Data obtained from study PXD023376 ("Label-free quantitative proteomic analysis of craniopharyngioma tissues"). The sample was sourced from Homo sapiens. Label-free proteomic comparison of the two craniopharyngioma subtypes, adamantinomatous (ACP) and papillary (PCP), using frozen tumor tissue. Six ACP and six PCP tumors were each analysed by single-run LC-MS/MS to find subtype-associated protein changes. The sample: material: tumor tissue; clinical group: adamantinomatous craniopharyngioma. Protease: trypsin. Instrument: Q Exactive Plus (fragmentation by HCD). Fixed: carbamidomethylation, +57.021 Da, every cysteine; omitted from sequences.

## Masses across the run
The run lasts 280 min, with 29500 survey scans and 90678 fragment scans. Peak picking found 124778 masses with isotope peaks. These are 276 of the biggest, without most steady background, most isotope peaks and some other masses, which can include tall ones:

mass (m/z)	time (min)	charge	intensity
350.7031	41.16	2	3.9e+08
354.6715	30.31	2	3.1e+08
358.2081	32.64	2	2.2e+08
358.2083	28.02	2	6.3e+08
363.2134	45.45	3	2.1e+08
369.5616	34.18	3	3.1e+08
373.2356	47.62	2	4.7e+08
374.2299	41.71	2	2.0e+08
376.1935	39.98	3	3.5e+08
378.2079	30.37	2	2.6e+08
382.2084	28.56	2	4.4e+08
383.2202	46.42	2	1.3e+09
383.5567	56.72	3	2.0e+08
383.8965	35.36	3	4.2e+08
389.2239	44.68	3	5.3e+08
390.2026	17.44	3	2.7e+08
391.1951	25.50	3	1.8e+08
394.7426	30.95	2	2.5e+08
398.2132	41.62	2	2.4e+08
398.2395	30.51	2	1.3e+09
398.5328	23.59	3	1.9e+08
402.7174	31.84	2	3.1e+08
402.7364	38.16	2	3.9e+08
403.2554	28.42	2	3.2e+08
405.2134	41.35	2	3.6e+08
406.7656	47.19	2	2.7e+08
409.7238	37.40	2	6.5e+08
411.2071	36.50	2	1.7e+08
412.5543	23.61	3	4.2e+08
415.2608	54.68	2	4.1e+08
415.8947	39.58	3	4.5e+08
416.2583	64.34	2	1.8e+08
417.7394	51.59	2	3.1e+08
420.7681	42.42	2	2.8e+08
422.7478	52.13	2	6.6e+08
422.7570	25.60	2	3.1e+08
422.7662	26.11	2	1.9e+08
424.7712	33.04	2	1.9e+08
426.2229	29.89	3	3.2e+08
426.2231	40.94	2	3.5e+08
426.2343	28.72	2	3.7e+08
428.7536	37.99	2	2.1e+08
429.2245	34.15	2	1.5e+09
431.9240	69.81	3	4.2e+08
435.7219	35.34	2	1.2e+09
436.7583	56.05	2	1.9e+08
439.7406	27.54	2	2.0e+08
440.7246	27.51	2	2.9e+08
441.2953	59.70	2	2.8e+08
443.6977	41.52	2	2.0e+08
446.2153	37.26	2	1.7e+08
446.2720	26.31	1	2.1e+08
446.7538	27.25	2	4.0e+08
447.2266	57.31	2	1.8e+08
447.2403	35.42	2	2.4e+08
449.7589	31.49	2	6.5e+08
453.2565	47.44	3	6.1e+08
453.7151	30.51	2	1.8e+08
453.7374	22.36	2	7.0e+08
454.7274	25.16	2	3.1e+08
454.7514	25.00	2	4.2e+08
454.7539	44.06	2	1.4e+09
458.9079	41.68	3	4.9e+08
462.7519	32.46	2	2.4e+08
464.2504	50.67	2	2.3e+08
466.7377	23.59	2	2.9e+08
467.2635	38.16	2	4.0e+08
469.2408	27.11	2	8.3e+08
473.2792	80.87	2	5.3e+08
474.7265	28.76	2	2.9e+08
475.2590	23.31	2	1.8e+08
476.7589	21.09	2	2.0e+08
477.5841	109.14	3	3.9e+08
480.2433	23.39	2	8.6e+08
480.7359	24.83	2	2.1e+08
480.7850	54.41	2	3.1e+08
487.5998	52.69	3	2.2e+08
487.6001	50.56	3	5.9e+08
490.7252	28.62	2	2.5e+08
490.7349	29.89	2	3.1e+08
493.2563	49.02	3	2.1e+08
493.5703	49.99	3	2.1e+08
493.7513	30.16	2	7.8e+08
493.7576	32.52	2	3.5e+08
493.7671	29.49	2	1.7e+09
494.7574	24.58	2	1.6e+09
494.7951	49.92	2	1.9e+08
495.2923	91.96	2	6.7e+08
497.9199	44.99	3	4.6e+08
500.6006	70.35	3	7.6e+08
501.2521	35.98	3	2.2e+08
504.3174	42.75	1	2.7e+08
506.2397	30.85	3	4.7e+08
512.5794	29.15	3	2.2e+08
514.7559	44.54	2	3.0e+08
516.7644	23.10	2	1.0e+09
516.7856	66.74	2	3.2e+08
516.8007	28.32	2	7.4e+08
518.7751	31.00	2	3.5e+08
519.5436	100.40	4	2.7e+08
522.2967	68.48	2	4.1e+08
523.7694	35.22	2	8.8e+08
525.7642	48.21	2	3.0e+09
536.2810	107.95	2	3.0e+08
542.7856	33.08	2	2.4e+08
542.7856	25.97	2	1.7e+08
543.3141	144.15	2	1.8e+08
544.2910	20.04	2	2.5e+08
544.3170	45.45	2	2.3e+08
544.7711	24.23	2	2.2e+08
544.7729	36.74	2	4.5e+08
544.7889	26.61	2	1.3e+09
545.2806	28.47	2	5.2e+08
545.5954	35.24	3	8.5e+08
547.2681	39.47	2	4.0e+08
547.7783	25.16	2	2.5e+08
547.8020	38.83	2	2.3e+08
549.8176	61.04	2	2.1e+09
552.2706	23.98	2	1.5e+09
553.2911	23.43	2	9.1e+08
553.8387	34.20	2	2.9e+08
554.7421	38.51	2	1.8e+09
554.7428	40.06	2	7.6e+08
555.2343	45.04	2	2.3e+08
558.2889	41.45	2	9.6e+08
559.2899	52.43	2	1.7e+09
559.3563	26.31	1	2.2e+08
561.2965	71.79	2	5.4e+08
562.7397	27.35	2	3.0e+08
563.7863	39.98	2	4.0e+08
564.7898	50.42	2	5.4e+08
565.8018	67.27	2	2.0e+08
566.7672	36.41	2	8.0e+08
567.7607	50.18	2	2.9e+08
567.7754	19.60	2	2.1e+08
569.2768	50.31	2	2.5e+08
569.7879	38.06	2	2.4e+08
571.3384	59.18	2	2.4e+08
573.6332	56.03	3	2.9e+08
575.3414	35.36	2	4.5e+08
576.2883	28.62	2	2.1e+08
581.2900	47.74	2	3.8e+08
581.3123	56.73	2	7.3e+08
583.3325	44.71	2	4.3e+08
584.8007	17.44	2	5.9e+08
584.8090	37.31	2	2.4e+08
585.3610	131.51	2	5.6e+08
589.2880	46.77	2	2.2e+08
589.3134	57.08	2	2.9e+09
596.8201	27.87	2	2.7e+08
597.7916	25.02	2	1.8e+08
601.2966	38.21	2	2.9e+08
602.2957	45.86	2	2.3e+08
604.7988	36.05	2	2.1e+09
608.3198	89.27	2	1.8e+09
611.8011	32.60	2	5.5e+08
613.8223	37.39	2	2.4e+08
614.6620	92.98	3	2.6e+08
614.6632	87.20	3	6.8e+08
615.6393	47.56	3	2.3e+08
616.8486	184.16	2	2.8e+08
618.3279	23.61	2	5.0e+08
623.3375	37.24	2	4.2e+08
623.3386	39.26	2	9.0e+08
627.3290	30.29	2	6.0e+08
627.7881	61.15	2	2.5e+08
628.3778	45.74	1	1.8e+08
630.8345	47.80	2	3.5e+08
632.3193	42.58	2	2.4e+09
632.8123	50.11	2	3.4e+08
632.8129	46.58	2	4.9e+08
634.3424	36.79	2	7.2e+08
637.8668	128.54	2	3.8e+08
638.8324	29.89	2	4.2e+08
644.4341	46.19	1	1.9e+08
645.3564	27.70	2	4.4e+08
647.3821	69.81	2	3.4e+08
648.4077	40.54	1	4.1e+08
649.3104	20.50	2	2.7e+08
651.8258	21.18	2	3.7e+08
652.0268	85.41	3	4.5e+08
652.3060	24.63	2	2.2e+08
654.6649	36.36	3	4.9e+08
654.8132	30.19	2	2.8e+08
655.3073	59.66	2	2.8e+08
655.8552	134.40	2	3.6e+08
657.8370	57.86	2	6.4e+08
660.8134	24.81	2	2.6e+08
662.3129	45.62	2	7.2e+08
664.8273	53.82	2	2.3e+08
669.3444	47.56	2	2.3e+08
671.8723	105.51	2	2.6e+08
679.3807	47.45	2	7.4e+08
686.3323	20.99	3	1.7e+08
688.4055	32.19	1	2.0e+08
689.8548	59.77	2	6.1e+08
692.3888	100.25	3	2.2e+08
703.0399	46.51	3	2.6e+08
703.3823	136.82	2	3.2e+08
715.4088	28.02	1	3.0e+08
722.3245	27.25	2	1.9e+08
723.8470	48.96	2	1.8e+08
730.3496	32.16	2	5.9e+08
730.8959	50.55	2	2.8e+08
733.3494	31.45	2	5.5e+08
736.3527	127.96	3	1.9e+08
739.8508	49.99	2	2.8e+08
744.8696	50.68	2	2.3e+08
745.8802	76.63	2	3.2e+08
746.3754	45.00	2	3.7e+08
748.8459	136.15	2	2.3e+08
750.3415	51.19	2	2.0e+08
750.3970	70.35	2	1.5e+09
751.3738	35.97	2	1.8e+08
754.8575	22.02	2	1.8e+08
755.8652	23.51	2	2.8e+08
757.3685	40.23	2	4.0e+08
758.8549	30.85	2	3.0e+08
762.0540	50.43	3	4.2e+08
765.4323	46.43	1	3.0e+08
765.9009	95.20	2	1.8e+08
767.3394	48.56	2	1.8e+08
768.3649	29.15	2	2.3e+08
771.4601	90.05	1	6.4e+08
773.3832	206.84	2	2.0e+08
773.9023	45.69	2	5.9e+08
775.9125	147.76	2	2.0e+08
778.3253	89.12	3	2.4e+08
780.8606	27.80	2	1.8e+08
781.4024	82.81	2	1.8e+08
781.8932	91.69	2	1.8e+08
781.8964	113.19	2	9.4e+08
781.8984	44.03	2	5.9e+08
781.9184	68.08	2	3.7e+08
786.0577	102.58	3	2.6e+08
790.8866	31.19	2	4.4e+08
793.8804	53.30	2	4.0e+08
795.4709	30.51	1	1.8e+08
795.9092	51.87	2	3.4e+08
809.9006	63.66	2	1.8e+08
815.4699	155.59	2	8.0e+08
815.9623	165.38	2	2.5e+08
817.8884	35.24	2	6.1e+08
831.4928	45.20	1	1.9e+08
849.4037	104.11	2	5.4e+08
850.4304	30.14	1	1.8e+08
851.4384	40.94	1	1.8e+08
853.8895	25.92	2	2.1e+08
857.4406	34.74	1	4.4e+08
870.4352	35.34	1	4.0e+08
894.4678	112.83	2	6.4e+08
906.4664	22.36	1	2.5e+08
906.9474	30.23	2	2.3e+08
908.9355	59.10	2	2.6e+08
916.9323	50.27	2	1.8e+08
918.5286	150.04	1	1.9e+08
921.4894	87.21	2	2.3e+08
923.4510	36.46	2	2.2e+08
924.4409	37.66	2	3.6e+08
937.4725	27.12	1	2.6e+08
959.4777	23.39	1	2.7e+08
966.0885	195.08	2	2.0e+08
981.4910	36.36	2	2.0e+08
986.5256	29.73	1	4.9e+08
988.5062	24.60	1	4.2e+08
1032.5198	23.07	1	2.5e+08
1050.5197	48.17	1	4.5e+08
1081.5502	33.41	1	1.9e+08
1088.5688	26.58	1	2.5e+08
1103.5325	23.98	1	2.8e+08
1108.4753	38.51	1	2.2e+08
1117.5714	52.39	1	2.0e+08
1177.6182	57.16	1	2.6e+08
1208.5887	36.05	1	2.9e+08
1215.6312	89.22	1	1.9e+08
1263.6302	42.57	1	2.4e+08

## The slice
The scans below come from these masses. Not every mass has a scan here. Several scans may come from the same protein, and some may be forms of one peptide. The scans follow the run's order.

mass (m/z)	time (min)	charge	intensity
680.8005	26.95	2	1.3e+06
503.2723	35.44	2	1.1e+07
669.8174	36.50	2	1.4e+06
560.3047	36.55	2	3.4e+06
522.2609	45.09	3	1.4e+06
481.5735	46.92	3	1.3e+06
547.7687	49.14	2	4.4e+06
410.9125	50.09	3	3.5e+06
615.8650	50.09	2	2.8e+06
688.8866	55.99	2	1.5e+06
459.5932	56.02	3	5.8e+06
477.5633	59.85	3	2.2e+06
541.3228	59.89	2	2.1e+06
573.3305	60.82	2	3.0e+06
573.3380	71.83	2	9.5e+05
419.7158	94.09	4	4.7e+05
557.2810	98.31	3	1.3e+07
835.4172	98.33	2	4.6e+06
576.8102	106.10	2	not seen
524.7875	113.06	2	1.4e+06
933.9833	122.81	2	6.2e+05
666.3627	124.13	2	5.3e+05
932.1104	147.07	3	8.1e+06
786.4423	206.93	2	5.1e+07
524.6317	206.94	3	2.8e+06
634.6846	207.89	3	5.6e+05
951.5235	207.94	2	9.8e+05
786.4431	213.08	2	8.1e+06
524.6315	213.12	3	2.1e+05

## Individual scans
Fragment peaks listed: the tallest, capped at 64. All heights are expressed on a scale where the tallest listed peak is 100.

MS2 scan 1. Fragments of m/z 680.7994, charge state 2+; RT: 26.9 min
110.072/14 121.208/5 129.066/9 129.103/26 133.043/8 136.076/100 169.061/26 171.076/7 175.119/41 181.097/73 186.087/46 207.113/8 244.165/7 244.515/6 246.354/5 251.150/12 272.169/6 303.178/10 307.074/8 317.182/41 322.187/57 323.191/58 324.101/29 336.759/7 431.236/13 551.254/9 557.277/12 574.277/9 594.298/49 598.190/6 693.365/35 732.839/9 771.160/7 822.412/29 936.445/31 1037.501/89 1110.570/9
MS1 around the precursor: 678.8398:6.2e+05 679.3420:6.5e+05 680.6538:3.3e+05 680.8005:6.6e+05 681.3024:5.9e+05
Peak labels: 175.119 y1, 303.178 y2, 431.236 y3, 594.298 y4, 693.365 y5, 822.412 y6, 936.445 y7, 1037.501 y8, 324.101 b2, 133.043 C(cam) immonium, 136.076 Y immonium
First choice: YCTNEVYQQR
Conf.: high, 99%
Protein: Rho guanine nucleotide exchange factor 26 (ARHGEF26, Q96DR7)

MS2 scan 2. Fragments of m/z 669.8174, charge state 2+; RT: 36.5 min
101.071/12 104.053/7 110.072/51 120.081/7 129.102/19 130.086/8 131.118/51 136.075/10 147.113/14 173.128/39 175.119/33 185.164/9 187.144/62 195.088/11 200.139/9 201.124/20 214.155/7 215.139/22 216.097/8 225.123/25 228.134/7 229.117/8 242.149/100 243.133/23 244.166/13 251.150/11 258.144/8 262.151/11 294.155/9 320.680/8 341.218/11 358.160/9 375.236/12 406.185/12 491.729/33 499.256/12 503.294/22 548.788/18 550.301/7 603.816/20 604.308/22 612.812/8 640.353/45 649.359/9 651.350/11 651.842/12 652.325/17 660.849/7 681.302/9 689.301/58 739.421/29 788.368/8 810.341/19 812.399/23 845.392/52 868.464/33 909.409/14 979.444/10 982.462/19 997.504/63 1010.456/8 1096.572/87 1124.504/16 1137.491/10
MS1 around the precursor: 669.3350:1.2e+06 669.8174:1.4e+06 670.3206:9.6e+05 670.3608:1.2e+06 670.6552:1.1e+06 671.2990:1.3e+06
Peak labels: 147.113 y1, 244.166 y2, 681.302 y5, 810.341 y6, 909.409 y7, 1010.456 y8, 1124.504 y9, 215.139 b2, 129.102 y1-H2O, 130.086 y1-NH3, 187.144 a2, 136.075 Y immonium
First choice: TLNTVECYNPK
Conf.: fairly high, 90%
Protein: Kelch-like protein 5 (KLHL5, Q96PQ7) (or a close relative)
Another precursor seems to contribute: IEIHGVPADCAR (2+, m/z 669.33): 175.119 y1, 243.133 b2, 406.185 y3, 550.301 b5, 689.301 y6, 788.368 y7, 845.392 y8

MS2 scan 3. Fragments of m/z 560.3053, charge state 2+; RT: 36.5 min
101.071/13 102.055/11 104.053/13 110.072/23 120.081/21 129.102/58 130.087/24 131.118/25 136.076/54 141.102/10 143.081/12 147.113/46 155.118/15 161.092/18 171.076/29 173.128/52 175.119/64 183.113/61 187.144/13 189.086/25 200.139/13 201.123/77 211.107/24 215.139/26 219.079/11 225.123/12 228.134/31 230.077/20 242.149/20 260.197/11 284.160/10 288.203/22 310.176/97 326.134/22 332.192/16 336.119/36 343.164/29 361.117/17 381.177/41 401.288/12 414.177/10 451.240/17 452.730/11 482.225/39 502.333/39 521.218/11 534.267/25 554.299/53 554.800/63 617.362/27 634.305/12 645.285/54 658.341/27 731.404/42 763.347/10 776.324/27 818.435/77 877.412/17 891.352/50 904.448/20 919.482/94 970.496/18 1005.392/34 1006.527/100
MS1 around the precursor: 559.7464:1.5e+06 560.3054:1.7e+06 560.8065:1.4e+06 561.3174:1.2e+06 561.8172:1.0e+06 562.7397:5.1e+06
Peak labels: 175.119 y1, 288.203 y2, 401.288 y3, 502.333 y4, 617.362 y5, 731.404 y6, 818.435 y7, 919.482 y8, 201.123 b2, 451.240 y8-H2O 2+, 183.113 b2-H2O, 284.160 b3-H2O, 173.128 a2
First choice: ISTSNDTIIR
Conf.: high, 99%
Protein: BBSome complex member BBS2 (BBS2, Q9BXC9)

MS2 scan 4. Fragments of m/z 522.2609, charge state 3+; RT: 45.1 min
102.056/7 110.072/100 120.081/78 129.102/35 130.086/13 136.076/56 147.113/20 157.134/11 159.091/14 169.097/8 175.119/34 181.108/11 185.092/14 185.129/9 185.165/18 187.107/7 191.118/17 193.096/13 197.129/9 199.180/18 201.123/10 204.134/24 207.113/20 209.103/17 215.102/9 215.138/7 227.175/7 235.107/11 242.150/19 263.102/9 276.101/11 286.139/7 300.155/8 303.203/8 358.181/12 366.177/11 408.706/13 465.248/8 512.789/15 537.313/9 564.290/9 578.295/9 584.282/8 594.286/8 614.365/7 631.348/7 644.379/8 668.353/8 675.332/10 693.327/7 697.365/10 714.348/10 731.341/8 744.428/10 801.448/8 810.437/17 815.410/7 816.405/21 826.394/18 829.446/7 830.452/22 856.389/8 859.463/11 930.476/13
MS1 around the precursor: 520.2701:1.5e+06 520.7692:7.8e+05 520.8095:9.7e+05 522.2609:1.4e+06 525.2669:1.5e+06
Peak labels: 147.113 y1, 204.134 y2, 594.286 y5, 731.341 y6, 366.177 y6 2+, 209.103 b2, 584.282 b5, 697.365 b6, 129.102 y1-H2O, 130.086 y1-NH3, 187.107 y2-NH3, 408.706 b7-H2O 2+, 181.108 a2, 300.155 int(ALD), 102.056 E immonium, 110.072 H immonium, 120.081 F immonium
First choice: HALDFIHHFNEGK
Conf.: high, 99%
Protein: Aspartoacylase (ASPA, P45381)

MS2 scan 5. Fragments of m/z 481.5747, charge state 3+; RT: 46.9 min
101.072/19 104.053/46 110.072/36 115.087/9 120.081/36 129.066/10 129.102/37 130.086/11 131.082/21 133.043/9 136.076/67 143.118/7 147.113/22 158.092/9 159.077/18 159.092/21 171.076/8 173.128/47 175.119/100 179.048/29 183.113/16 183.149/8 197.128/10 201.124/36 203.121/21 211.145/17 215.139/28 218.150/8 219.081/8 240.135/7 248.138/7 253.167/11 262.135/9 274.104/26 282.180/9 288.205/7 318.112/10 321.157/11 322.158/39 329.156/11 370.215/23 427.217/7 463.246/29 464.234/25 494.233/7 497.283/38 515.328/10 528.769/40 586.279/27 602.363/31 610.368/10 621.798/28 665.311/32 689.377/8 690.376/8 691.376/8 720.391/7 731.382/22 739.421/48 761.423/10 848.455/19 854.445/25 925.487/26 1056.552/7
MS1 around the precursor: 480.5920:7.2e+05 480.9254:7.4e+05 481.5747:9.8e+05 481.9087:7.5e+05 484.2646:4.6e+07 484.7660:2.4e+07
Peak labels: 175.119 y1, 288.205 y2, 515.328 y4, 602.363 y5, 739.421 y6, 370.215 y6 2+, 854.445 y7, 925.487 y8, 463.246 y8 2+, 528.769 y9 2+, 586.279 y10 2+, 621.798 y11 2+, 665.311 y12 2+, 201.124 b2, 158.092 y1-NH3, 183.113 b2-H2O, 173.128 a2, 131.082 int(SA-CO), 159.077 int(SA), 274.104 int(SAD), 318.112 int(ADM), 104.053 M immonium, 110.072 H immonium
First choice: LSADMADHSNLIR
Conf.: high, 99%
Protein: BBSome complex member BBS2 (BBS2, Q9BXC9)

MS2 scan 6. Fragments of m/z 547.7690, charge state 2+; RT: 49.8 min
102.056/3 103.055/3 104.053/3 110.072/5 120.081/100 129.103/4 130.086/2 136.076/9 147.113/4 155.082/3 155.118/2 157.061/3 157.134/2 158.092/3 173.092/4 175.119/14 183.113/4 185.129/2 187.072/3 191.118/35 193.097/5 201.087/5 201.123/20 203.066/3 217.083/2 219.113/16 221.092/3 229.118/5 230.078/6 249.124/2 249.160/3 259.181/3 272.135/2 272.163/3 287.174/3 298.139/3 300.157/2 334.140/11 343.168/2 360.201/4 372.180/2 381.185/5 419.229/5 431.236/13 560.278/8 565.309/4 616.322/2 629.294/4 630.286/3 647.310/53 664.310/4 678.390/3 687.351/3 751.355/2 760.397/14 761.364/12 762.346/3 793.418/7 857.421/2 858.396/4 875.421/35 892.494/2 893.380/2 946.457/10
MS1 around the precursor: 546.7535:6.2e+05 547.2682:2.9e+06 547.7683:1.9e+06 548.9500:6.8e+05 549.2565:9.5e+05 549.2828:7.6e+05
Peak labels: 175.119 y1, 360.201 y3, 431.236 y4, 560.278 y5, 647.310 y6, 760.397 y7, 875.421 y8, 946.457 y9, 219.113 b2, 334.140 b3, 158.092 y1-NH3, 272.135 y2-NH3, 630.286 y6-NH3, 858.396 y8-NH3, 191.118 a2, 173.092 int(EA-CO), 183.113 int(LS-H2O), 187.072 int(AD), 201.087 int(EA), 201.123 int(LS), 217.083 int(SE), 229.118 int(DL), 300.157 int(ADL), 102.056 E immonium, 120.081 F immonium
First choice: FADLSEAANR isolated at M+1
Conf.: fairly high, 90%
Protein: Vimentin (VIM, P08670)

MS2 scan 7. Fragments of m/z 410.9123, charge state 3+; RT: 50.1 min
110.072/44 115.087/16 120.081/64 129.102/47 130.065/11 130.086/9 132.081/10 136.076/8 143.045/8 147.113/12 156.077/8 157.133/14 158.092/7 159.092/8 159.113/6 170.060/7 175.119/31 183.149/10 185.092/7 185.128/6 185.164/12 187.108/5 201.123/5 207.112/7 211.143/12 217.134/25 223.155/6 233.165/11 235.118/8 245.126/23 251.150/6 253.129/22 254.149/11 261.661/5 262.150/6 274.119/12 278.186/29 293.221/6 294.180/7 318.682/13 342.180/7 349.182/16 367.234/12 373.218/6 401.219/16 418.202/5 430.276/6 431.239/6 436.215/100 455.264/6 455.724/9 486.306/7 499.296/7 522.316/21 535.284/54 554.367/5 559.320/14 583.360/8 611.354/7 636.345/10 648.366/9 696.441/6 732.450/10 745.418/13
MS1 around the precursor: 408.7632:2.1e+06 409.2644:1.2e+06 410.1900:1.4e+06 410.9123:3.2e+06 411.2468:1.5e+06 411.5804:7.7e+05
Peak labels: 175.119 y1, 262.150 y2, 349.182 y3, 436.215 y4, 535.284 y5, 648.366 y6, 745.418 y7, 559.320 y10 2+, 373.218 y10 3+, 486.306 b4, 583.360 b5, 696.441 b6, 158.092 y1-NH3, 245.126 y2-NH3, 418.202 y4-H2O, 342.180 int(PFP), 455.264 int(PFPL), 120.081 F immonium
First choice: IKPFPLVSSSR
Conf.: high, 99%
Protein: Rho guanine nucleotide exchange factor 26 (ARHGEF26, Q96DR7)

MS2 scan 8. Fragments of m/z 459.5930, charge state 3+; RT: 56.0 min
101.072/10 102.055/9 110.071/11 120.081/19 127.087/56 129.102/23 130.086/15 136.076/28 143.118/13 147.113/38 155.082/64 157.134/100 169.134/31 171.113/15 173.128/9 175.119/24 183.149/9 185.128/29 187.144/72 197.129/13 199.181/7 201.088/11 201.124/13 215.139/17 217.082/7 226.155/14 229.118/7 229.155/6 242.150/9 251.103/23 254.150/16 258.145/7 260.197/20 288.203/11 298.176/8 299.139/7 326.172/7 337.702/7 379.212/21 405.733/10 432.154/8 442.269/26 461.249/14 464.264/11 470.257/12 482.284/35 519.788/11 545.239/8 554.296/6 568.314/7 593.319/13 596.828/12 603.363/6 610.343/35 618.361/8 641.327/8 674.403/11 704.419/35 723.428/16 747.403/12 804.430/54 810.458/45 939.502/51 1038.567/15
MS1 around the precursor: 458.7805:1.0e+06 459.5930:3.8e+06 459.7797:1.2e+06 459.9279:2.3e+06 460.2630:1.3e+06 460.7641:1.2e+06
Peak labels: 175.119 y1, 288.203 y2, 482.284 y4, 610.343 y5, 723.428 y6, 810.458 y7, 405.733 y7 2+, 939.502 y8, 470.257 y8 2+, 1038.567 y9, 519.788 y9 2+, 568.314 y10 2+, 379.212 y10 3+, 596.828 y11 2+, 185.128 b2, 242.150 b3, 593.319 y5-NH3, 461.249 y8-H2O 2+, 157.134 a2, 254.150 int(GPV), 326.172 int(PVE), 101.072 Q immonium, 102.055 E immonium, 110.071 H immonium
First choice: ALGPVESLQGHLR
Conf.: high, 99%
Protein: Lethal(2) giant larvae protein homolog 1 (LLGL1, Q15334)

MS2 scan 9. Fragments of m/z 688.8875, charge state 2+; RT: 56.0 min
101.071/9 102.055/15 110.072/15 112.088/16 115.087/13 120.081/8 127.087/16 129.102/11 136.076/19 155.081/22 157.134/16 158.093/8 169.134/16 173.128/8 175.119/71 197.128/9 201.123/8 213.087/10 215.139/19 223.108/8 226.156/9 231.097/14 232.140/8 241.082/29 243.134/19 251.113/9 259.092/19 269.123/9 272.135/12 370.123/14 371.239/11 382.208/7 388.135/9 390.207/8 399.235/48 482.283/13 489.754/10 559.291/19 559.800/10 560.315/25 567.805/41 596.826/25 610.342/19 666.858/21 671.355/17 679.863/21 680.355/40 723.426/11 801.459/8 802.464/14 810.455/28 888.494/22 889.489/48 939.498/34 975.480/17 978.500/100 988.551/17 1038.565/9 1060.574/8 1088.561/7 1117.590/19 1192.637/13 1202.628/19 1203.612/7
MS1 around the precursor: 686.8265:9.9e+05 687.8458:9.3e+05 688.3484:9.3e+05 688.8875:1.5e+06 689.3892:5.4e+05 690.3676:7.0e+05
Same neutral mass as scan 8, at another charge and at about the same time. Recurring here: scan 8's y1, y4, y5, y6, y7, y8, y9 and y11 2+.
Peak labels: 175.119 y1, 482.283 y4, 610.342 y5, 723.426 y6, 810.455 y7, 939.498 y8, 1038.565 y9, 1192.637 y11, 596.826 y11 2+, 158.093 y1-NH3, 559.800 y10-NH3 2+, 157.134 a2, 101.071 Q immonium, 102.055 E immonium, 110.072 H immonium, 112.088 R-NH3 immonium
First choice: ALGPVESLQGHLR
Conf.: high, 99%
Protein: Lethal(2) giant larvae protein homolog 1 (LLGL1, Q15334)

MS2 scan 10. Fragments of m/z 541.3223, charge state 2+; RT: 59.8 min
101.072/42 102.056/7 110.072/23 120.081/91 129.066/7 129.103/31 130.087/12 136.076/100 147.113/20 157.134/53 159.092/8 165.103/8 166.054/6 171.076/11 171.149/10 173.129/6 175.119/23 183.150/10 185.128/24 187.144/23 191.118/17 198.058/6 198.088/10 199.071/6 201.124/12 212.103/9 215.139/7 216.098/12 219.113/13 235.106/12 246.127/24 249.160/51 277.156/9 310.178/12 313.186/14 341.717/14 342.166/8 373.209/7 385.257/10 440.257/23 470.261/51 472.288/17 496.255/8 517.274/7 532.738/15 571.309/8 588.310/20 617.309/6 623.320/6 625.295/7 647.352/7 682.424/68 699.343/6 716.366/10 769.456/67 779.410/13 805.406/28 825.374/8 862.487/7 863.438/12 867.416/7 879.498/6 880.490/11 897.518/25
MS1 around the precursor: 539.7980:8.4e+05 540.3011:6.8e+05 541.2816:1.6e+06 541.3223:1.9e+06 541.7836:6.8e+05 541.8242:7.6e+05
Peak labels: 175.119 y1, 385.257 y3, 472.288 y4, 682.424 y6, 341.717 y6 2+, 769.456 y7, 897.518 y8, 185.128 b2, 313.186 b3, 879.498 y8-H2O, 880.490 y8-NH3, 440.257 y8-H2O 2+, 157.134 a2, 101.072 Q immonium
First choice: ALQSPISPIR
Conf.: high, 99%
Protein: Polypeptide N-acetylgalactosaminyltransferase 15 (GALNT15, Q8N3T1)

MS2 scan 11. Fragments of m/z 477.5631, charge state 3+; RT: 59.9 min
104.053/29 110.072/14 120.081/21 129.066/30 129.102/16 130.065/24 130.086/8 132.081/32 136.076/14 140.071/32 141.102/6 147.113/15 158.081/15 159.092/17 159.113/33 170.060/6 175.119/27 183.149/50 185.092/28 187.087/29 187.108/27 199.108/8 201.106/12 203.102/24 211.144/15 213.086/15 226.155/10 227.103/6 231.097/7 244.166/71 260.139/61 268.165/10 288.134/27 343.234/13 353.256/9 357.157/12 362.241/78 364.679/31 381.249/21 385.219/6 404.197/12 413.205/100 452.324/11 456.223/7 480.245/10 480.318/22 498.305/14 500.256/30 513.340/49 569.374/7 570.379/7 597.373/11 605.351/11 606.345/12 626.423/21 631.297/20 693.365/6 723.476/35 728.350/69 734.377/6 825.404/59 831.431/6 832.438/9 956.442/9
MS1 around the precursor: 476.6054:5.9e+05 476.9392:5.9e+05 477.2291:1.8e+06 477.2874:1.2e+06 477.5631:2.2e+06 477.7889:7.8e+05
Peak labels: 175.119 y1, 500.256 y4, 631.297 y5, 728.350 y6, 364.679 y6 2+, 825.404 y7, 413.205 y7 2+, 956.442 y8, 288.134 b2, 404.197 y7-H2O 2+, 357.157 b3-H2O, 456.223 b4-H2O, 260.139 a2, 104.053 M immonium, 110.072 H immonium, 159.092 W immonium
First choice: TWSVMPPMSTHR isolated at M+1
Conf.: high, 99%
Protein: Kelch-like protein 5 (KLHL5, Q96PQ7)

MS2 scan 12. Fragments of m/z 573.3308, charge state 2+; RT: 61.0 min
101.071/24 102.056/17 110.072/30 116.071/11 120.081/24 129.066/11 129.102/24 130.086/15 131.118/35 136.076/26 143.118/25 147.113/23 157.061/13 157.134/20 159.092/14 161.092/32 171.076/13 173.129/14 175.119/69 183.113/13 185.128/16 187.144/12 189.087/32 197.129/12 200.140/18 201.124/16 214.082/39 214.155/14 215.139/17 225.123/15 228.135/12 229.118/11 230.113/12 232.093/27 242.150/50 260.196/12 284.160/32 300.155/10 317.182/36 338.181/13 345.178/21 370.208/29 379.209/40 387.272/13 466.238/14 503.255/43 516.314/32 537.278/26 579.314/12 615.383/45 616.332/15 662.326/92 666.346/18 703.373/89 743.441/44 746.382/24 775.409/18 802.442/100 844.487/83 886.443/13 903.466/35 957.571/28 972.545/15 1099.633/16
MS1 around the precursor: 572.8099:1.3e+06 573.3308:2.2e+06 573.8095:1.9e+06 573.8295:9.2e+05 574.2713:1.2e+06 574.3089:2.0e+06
Peak labels: 175.119 y1, 387.272 y3, 516.314 y4, 615.383 y5, 743.441 y6, 844.487 y7, 957.571 y8, 189.087 b2, 171.076 b2-H2O, 284.160 b3-H2O, 161.092 a2, 101.071 Q immonium, 102.056 E immonium
First choice: TSLTQVEIVR
Conf.: high, 99%
Protein: Rho guanine nucleotide exchange factor 26 (ARHGEF26, Q96DR7)
Another precursor seems to contribute: SSGIVSLGVGDR (2+, m/z 573.81): 232.093 b3, 345.178 b4, 503.255 y5, 703.373 y7, 802.442 y8, 972.545 y10

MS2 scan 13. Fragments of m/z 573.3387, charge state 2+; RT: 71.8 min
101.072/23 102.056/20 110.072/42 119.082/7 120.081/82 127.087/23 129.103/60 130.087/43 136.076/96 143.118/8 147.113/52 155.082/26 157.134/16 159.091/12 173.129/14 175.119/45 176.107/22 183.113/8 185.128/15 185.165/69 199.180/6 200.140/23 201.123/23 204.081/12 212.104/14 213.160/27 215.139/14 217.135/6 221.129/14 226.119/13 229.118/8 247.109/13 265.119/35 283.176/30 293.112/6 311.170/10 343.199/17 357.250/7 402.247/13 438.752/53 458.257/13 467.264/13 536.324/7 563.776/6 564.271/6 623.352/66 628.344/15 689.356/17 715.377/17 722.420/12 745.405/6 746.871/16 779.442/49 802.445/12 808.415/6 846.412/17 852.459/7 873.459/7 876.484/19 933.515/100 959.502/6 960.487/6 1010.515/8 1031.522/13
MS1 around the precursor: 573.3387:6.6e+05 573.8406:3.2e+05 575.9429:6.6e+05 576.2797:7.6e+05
Peak labels: 175.119 y1, 536.324 y4, 623.352 y5, 722.420 y6, 779.442 y7, 438.752 y8 2+, 933.515 y9, 467.264 y9 2+, 213.160 b2, 458.257 y9-H2O 2+, 185.165 a2, 212.104 int(GPG), 311.170 int(GPGV), 136.076 Y immonium
First choice: VLGPGVSYVVR
Conf.: high, 99%
Protein: SHC-transforming protein 2 (SHC2, P98077)

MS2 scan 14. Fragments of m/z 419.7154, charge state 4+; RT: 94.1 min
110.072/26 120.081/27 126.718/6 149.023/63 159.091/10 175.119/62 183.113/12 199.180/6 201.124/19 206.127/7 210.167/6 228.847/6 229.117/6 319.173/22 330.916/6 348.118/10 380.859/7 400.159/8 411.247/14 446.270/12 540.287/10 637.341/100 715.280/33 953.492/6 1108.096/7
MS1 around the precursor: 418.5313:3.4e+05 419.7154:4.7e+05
Peak labels: 175.119 y1, 411.247 y3, 206.127 y3 2+, 540.287 y4, 637.341 y5, 319.173 y5 2+, 229.117 b2, 201.124 a2, 400.159 int(DFH), 110.072 H immonium, 120.081 F immonium, 159.091 W immonium
First choice: LDFHWEPLPEHVR isolated at M+1
Conf.: fairly high, 90%
Protein: Polypeptide N-acetylgalactosaminyltransferase 15 (GALNT15, Q8N3T1)

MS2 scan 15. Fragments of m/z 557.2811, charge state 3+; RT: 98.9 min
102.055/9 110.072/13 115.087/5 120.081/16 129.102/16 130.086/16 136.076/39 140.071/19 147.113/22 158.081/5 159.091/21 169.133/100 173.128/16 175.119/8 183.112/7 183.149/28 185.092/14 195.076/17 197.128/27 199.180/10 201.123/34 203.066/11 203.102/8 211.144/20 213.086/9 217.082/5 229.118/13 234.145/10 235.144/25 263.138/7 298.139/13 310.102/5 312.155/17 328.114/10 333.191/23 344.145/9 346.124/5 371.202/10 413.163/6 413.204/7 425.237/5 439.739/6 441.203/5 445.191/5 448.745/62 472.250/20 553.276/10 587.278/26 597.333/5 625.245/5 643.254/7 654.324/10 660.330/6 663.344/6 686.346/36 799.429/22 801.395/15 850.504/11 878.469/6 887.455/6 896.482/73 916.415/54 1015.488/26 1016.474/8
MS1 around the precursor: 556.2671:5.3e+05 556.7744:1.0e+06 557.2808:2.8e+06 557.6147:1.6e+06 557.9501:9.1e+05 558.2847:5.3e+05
Peak labels: 147.113 y1, 234.145 y2, 371.202 y3, 472.250 y4, 587.278 y5, 686.346 y6, 799.429 y7, 896.482 y8, 448.745 y8 2+, 346.124 b3, 129.102 y1-H2O, 130.086 y1-NH3, 878.469 y8-H2O, 439.739 y8-H2O 2+, 213.086 b2-H2O, 328.114 b3-H2O, 643.254 b6-H2O, 102.055 a1, 203.102 a2, 344.145 int(N[Deamidated]LD), 413.204 int(DSLP), 425.237 int(PLVD), 445.191 int(TN[Deamidated]LD), 663.344 int(PLVDTH), 110.072 H immonium
First choice: ETN[Deamidated]LDSLPLVDTHSK
Conf.: high, 98%
Protein: Vimentin (VIM, P08670)

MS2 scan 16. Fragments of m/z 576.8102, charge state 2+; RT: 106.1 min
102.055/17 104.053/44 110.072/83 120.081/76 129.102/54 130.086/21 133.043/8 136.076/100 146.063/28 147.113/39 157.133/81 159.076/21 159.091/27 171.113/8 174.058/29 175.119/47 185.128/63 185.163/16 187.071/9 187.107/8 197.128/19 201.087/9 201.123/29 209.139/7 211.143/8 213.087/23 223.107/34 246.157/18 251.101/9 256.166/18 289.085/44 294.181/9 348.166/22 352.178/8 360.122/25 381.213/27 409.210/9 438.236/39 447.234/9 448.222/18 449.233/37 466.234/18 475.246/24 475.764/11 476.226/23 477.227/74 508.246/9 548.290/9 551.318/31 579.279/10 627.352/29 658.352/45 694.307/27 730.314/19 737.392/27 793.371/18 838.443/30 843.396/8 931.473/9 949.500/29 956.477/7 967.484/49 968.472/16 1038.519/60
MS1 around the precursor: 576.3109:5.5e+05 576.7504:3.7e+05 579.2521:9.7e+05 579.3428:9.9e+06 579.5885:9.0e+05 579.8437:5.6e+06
Peak labels: 147.113 y1, 294.181 y2, 381.213 y3, 438.236 y4, 551.318 y5, 737.392 y6, 838.443 y7, 967.484 y8, 1038.519 y9, 185.128 b2, 129.102 y1-H2O, 130.086 y1-NH3, 475.246 y8-H2O 2+, 157.133 a2, 102.055 E immonium, 120.081 F immonium, 159.091 W immonium
First choice: IAETWLGSFK isolated at M+1
Conf.: high, 99%
Protein: Polypeptide N-acetylgalactosaminyltransferase 15 (GALNT15, Q8N3T1)

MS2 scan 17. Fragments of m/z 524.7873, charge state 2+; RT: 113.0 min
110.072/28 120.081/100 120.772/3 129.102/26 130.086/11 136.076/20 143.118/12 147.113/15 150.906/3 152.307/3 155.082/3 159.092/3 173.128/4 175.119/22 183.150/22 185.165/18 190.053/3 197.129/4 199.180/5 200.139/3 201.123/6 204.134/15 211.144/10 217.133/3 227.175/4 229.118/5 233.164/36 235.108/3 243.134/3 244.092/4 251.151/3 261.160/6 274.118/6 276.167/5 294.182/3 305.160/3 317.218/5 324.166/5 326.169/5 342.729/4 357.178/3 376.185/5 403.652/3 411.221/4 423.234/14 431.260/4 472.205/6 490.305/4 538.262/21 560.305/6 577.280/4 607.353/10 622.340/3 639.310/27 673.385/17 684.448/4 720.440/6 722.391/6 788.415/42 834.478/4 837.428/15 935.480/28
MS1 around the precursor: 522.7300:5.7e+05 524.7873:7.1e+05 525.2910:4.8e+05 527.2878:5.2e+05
Peak labels: 147.113 y1, 204.134 y2, 317.218 y3, 431.260 y4, 560.305 y5, 673.385 y6, 788.415 y7, 935.480 y8, 261.160 b2, 376.185 b3, 129.102 y1-H2O, 130.086 y1-NH3, 233.164 a2, 201.123 int(DL-CO), 229.118 int(DL), 243.134 int(LE), 244.092 int(EN), 357.178 int(LEN), 472.205 int(DLEN), 120.081 F immonium
First choice: IFDLENLGK
Conf.: high, 99%
Protein: Aspartoacylase (ASPA, P45381)
Another precursor seems to contribute: VSHLLGINVTDFTR (3+, m/z 524.62): 175.119 y1, 276.167 y2, 324.166 b3, 423.234 y3, 538.262 y4, 607.353 b6, 639.310 y5, 720.440 b7, 834.478 b8

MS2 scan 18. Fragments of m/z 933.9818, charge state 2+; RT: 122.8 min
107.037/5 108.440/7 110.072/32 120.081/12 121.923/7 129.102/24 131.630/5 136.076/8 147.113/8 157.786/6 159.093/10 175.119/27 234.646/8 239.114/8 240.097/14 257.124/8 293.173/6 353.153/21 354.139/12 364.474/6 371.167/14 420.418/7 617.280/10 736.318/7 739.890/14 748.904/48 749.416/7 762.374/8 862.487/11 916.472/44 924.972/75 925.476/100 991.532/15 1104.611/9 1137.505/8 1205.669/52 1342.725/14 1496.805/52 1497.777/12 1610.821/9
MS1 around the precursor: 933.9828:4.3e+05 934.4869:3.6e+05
Peak labels: 175.119 y1, 862.487 y7, 991.532 y8, 1104.611 y9, 1205.669 y10, 1342.725 y11, 1496.805 y13, 748.904 y13 2+, 1610.821 y14, 257.124 b2, 371.167 b3, 739.890 y13-H2O 2+, 239.114 b2-H2O, 240.097 b2-NH3, 353.153 b3-H2O, 354.139 b3-NH3, 924.972 precursor-H2O 2+, 925.476 precursor-NH3 2+, 110.072 H immonium, 120.081 F immonium, 159.093 W immonium
First choice: QQNPGHTLEAGWFLLR
Conf.: high, 99%
Protein: N-acylglucosamine 2-epimerase (RENBP, P51606)

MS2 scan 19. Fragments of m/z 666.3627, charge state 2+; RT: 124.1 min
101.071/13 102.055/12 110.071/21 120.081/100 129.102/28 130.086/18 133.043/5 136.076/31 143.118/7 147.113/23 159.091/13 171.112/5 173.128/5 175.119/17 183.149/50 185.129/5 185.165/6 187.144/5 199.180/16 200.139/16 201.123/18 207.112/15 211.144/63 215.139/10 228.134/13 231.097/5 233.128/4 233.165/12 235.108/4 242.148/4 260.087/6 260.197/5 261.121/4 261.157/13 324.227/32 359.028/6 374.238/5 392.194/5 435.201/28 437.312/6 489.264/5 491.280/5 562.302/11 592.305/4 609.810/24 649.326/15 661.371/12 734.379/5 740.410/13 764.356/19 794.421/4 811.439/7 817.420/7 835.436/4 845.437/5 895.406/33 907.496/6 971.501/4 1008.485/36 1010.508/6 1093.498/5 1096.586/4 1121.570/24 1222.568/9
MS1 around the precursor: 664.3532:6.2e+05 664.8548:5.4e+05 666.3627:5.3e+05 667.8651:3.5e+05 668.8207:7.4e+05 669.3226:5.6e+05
Peak labels: 147.113 y1, 435.201 y3, 649.326 y5, 764.356 y6, 895.406 y7, 1008.485 y8, 1121.570 y9, 609.810 y10 2+, 211.144 b2, 324.227 b3, 437.312 b4, 129.102 y1-H2O, 130.086 y1-NH3, 183.149 a2, 187.144 int(TI-CO), 215.139 int(TI), 101.071 Q immonium, 133.043 C(cam) immonium
First choice: LPLLMDTICQK
Conf.: fairly high, 90%
Protein: Rho guanine nucleotide exchange factor 26 (ARHGEF26, Q96DR7)

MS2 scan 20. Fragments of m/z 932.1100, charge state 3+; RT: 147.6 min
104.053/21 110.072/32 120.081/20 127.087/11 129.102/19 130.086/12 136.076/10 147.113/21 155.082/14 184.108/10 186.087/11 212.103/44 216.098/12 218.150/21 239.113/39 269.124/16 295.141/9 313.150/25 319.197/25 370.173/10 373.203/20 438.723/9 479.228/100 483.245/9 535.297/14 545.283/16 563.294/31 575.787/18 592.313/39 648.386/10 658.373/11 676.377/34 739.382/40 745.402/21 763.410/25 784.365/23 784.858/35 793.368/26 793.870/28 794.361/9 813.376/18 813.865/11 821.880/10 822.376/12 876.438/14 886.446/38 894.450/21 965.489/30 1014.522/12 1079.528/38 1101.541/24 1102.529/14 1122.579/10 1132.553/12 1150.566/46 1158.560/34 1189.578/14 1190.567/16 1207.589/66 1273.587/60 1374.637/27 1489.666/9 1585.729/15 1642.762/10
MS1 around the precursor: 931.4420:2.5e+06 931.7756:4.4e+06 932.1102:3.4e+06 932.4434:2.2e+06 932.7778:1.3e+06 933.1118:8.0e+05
Peak labels: no ion series assigned
First choice: no confident match

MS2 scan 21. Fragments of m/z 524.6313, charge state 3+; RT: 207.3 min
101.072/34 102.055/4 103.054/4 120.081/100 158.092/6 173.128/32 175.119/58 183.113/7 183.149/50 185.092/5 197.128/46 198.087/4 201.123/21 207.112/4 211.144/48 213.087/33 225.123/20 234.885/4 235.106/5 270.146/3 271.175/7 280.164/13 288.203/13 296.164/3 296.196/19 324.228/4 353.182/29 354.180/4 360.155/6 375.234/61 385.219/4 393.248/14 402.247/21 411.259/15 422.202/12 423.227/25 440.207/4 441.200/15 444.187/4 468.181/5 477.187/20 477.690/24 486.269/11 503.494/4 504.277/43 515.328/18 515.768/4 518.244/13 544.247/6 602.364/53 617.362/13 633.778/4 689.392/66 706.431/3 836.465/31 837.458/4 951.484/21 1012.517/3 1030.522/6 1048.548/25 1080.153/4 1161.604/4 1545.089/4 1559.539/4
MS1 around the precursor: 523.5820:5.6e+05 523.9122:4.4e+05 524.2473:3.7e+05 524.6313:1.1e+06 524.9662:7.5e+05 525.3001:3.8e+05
Peak labels: 175.119 y1, 288.203 y2, 402.247 y3, 515.328 y4, 602.364 y5, 689.392 y6, 836.465 y7, 951.484 y8, 1048.548 y9, 1161.604 y10, 201.123 b2, 411.259 b4, 158.092 y1-NH3, 271.175 y2-NH3, 385.219 y3-NH3, 1030.522 y9-H2O, 515.768 y9-H2O 2+, 183.113 b2-H2O, 296.196 b3-H2O, 393.248 b4-H2O, 173.128 a2, 183.149 int(LP-CO), 185.092 int(PN[Deamidated]-CO), 207.112 int(FS-CO), 211.144 int(LP), 213.087 int(PN[Deamidated]), 235.106 int(FS), 324.228 int(LPL), 360.155 int(PN[Deamidated]F), 423.227 int(PLPN[Deamidated]), 120.081 F immonium
First choice: ISLPLPN[Deamidated]FSSLNLR
Conf.: high, 99%
Protein: Vimentin (VIM, P08670)

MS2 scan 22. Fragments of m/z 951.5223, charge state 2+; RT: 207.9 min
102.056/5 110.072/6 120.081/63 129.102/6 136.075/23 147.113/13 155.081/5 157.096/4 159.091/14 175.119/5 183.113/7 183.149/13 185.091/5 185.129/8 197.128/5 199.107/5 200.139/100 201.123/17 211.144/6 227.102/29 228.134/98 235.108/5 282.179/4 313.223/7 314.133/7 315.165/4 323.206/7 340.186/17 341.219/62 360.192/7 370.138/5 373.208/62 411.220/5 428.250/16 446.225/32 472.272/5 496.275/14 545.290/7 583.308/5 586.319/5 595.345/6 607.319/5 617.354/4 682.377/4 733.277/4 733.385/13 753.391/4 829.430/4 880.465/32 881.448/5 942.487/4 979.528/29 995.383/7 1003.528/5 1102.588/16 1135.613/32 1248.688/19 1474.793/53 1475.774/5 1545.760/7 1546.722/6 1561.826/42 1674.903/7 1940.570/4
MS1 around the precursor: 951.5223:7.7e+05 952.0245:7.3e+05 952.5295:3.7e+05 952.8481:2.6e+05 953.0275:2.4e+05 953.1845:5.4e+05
Peak labels: 147.113 y1, 373.208 y3, 472.272 y4, 586.319 y5, 733.385 y6, 979.528 y8, 1135.613 y10, 1248.688 y11, 1474.793 y13, 1561.826 y14, 1674.903 y15, 228.134 b2, 341.219 b3, 428.250 b4, 129.102 y1-H2O, 323.206 b3-H2O, 411.220 b4-NH3, 200.139 a2, 313.223 a3, 157.096 int(GV), 183.113 int(IS-H2O), 185.091 int(SP), 197.128 int(VP), 199.107 int(PE-CO), 201.123 int(IS), 227.102 int(PE), 314.133 int(SPE), 340.186 int(PEL), 496.275 int(PELGV), 595.345 int(PELGVV), 102.056 E immonium, 120.081 F immonium
First choice: NLISPELGVVFFNVPEK
Conf.: high, 99%
Protein: Microtubule-associated protein 1A (MAP1A, P78559)

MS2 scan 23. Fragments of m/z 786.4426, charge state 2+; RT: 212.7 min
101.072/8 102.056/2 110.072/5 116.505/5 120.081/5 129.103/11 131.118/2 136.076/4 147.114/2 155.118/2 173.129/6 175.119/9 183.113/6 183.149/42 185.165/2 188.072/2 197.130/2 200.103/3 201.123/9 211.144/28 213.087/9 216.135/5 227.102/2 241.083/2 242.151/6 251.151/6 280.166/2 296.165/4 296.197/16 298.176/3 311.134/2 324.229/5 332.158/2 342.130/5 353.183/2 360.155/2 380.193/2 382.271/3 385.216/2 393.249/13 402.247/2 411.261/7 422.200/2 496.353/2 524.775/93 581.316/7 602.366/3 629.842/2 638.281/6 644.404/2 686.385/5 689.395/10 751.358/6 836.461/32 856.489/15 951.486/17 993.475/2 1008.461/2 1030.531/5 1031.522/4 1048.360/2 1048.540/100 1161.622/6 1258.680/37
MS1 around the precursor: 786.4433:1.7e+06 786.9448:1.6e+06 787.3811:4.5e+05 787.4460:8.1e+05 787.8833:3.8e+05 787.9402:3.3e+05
The same neutral mass as scan 21, at another charge, but 5 min later. Shared peaks include that scan's y1, y3, y5, y6, y7, y8, y9 and y10.
Peak labels: 175.119 y1, 402.247 y3, 602.366 y5, 689.395 y6, 836.461 y7, 951.486 y8, 1048.540 y9, 524.775 y9 2+, 1161.622 y10, 581.316 y10 2+, 1258.680 y11, 629.842 y11 2+, 686.385 y12 2+, 201.123 b2, 411.261 b4, 385.216 y3-NH3, 1030.531 y9-H2O, 1031.522 y9-NH3, 183.113 b2-H2O, 296.197 b3-H2O, 393.249 b4-H2O, 173.129 a2, 183.149 int(LP-CO), 211.144 int(LP), 213.087 int(PN[Deamidated]), 280.166 int(SLP-H2O), 298.176 int(SLP), 324.229 int(LPL), 360.155 int(PN[Deamidated]F), 120.081 F immonium
First choice: ISLPLPN[Deamidated]FSSLNLR
Conf.: high, 99%
Protein: Vimentin (VIM, P08670)

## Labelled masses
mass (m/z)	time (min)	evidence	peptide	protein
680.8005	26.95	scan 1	YCTNEVYQQR	ARHGEF26
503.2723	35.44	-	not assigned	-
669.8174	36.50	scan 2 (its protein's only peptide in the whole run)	TLNTVECYNPK	KLHL5 (or a close relative) (rests on one peptide)
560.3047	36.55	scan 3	ISTSNDTIIR	BBS2
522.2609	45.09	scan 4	HALDFIHHFNEGK	ASPA
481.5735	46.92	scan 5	LSADMADHSNLIR	BBS2
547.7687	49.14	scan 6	FADLSEAANR isolated at M+1	VIM
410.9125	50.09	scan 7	IKPFPLVSSSR	ARHGEF26
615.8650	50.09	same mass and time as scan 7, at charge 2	IKPFPLVSSSR	ARHGEF26
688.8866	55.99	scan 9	ALGPVESLQGHLR	LLGL1
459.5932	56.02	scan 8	ALGPVESLQGHLR	LLGL1
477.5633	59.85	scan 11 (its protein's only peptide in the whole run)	TWSVMPPMSTHR isolated at M+1	KLHL5 (rests on one peptide)
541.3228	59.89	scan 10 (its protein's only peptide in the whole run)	ALQSPISPIR	GALNT15 (rests on one peptide)
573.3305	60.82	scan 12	TSLTQVEIVR	ARHGEF26
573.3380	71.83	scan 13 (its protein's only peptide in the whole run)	VLGPGVSYVVR	SHC2 (rests on one peptide)
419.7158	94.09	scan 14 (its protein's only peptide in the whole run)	LDFHWEPLPEHVR isolated at M+1	GALNT15 (rests on one peptide)
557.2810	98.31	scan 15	ETN[Deamidated]LDSLPLVDTHSK	VIM
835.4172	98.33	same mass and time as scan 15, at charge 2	ETN[Deamidated]LDSLPLVDTHSK	VIM
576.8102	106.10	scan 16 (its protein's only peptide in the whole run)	IAETWLGSFK isolated at M+1	GALNT15 (rests on one peptide)
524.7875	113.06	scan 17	IFDLENLGK	ASPA
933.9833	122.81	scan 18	QQNPGHTLEAGWFLLR	RENBP
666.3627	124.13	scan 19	LPLLMDTICQK	ARHGEF26
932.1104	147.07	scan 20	not assigned	-
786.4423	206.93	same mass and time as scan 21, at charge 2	ISLPLPN[Deamidated]FSSLNLR	VIM
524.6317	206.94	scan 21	ISLPLPN[Deamidated]FSSLNLR	VIM
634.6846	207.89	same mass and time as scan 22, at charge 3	NLISPELGVVFFNVPEK	MAP1A
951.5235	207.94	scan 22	NLISPELGVVFFNVPEK	MAP1A
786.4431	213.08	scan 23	ISLPLPN[Deamidated]FSSLNLR	VIM
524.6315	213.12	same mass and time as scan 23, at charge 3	ISLPLPN[Deamidated]FSSLNLR	VIM

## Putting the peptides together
- Scans 1, 7, 12 and 19: 4 peptides of Rho guanine nucleotide exchange factor 26 (ARHGEF26, Q96DR7). These scans cover residues 532-541, 585-595, 644-654 and 789-798 of its 871 residues.
- Scans 2 and 11: 2 peptides of Kelch-like protein 5 (KLHL5, Q96PQ7). These scans cover residues 527-537 and 540-551 of its 755 residues. 1 of the peptides could also come from a close relative.
- Scans 3 and 5: 2 peptides of BBSome complex member BBS2 (BBS2, Q9BXC9). These scans cover residues 404-413 and 610-622 of its 721 residues.
- Scans 4 and 17: 2 peptides of Aspartoacylase (ASPA, P45381). These scans cover residues 72-80 and 201-213 of its 313 residues.
- Scans 6, 15, 21 and 23: 3 peptides of Vimentin (VIM, P08670). These scans cover residues 295-304 and 411-439 of its 466 residues.
- Scans 10, 14 and 16: 3 peptides of Polypeptide N-acetylgalactosaminyltransferase 15 (GALNT15, Q8N3T1). These scans cover residues 337-349, 351-360 and 440-449 of its 639 residues.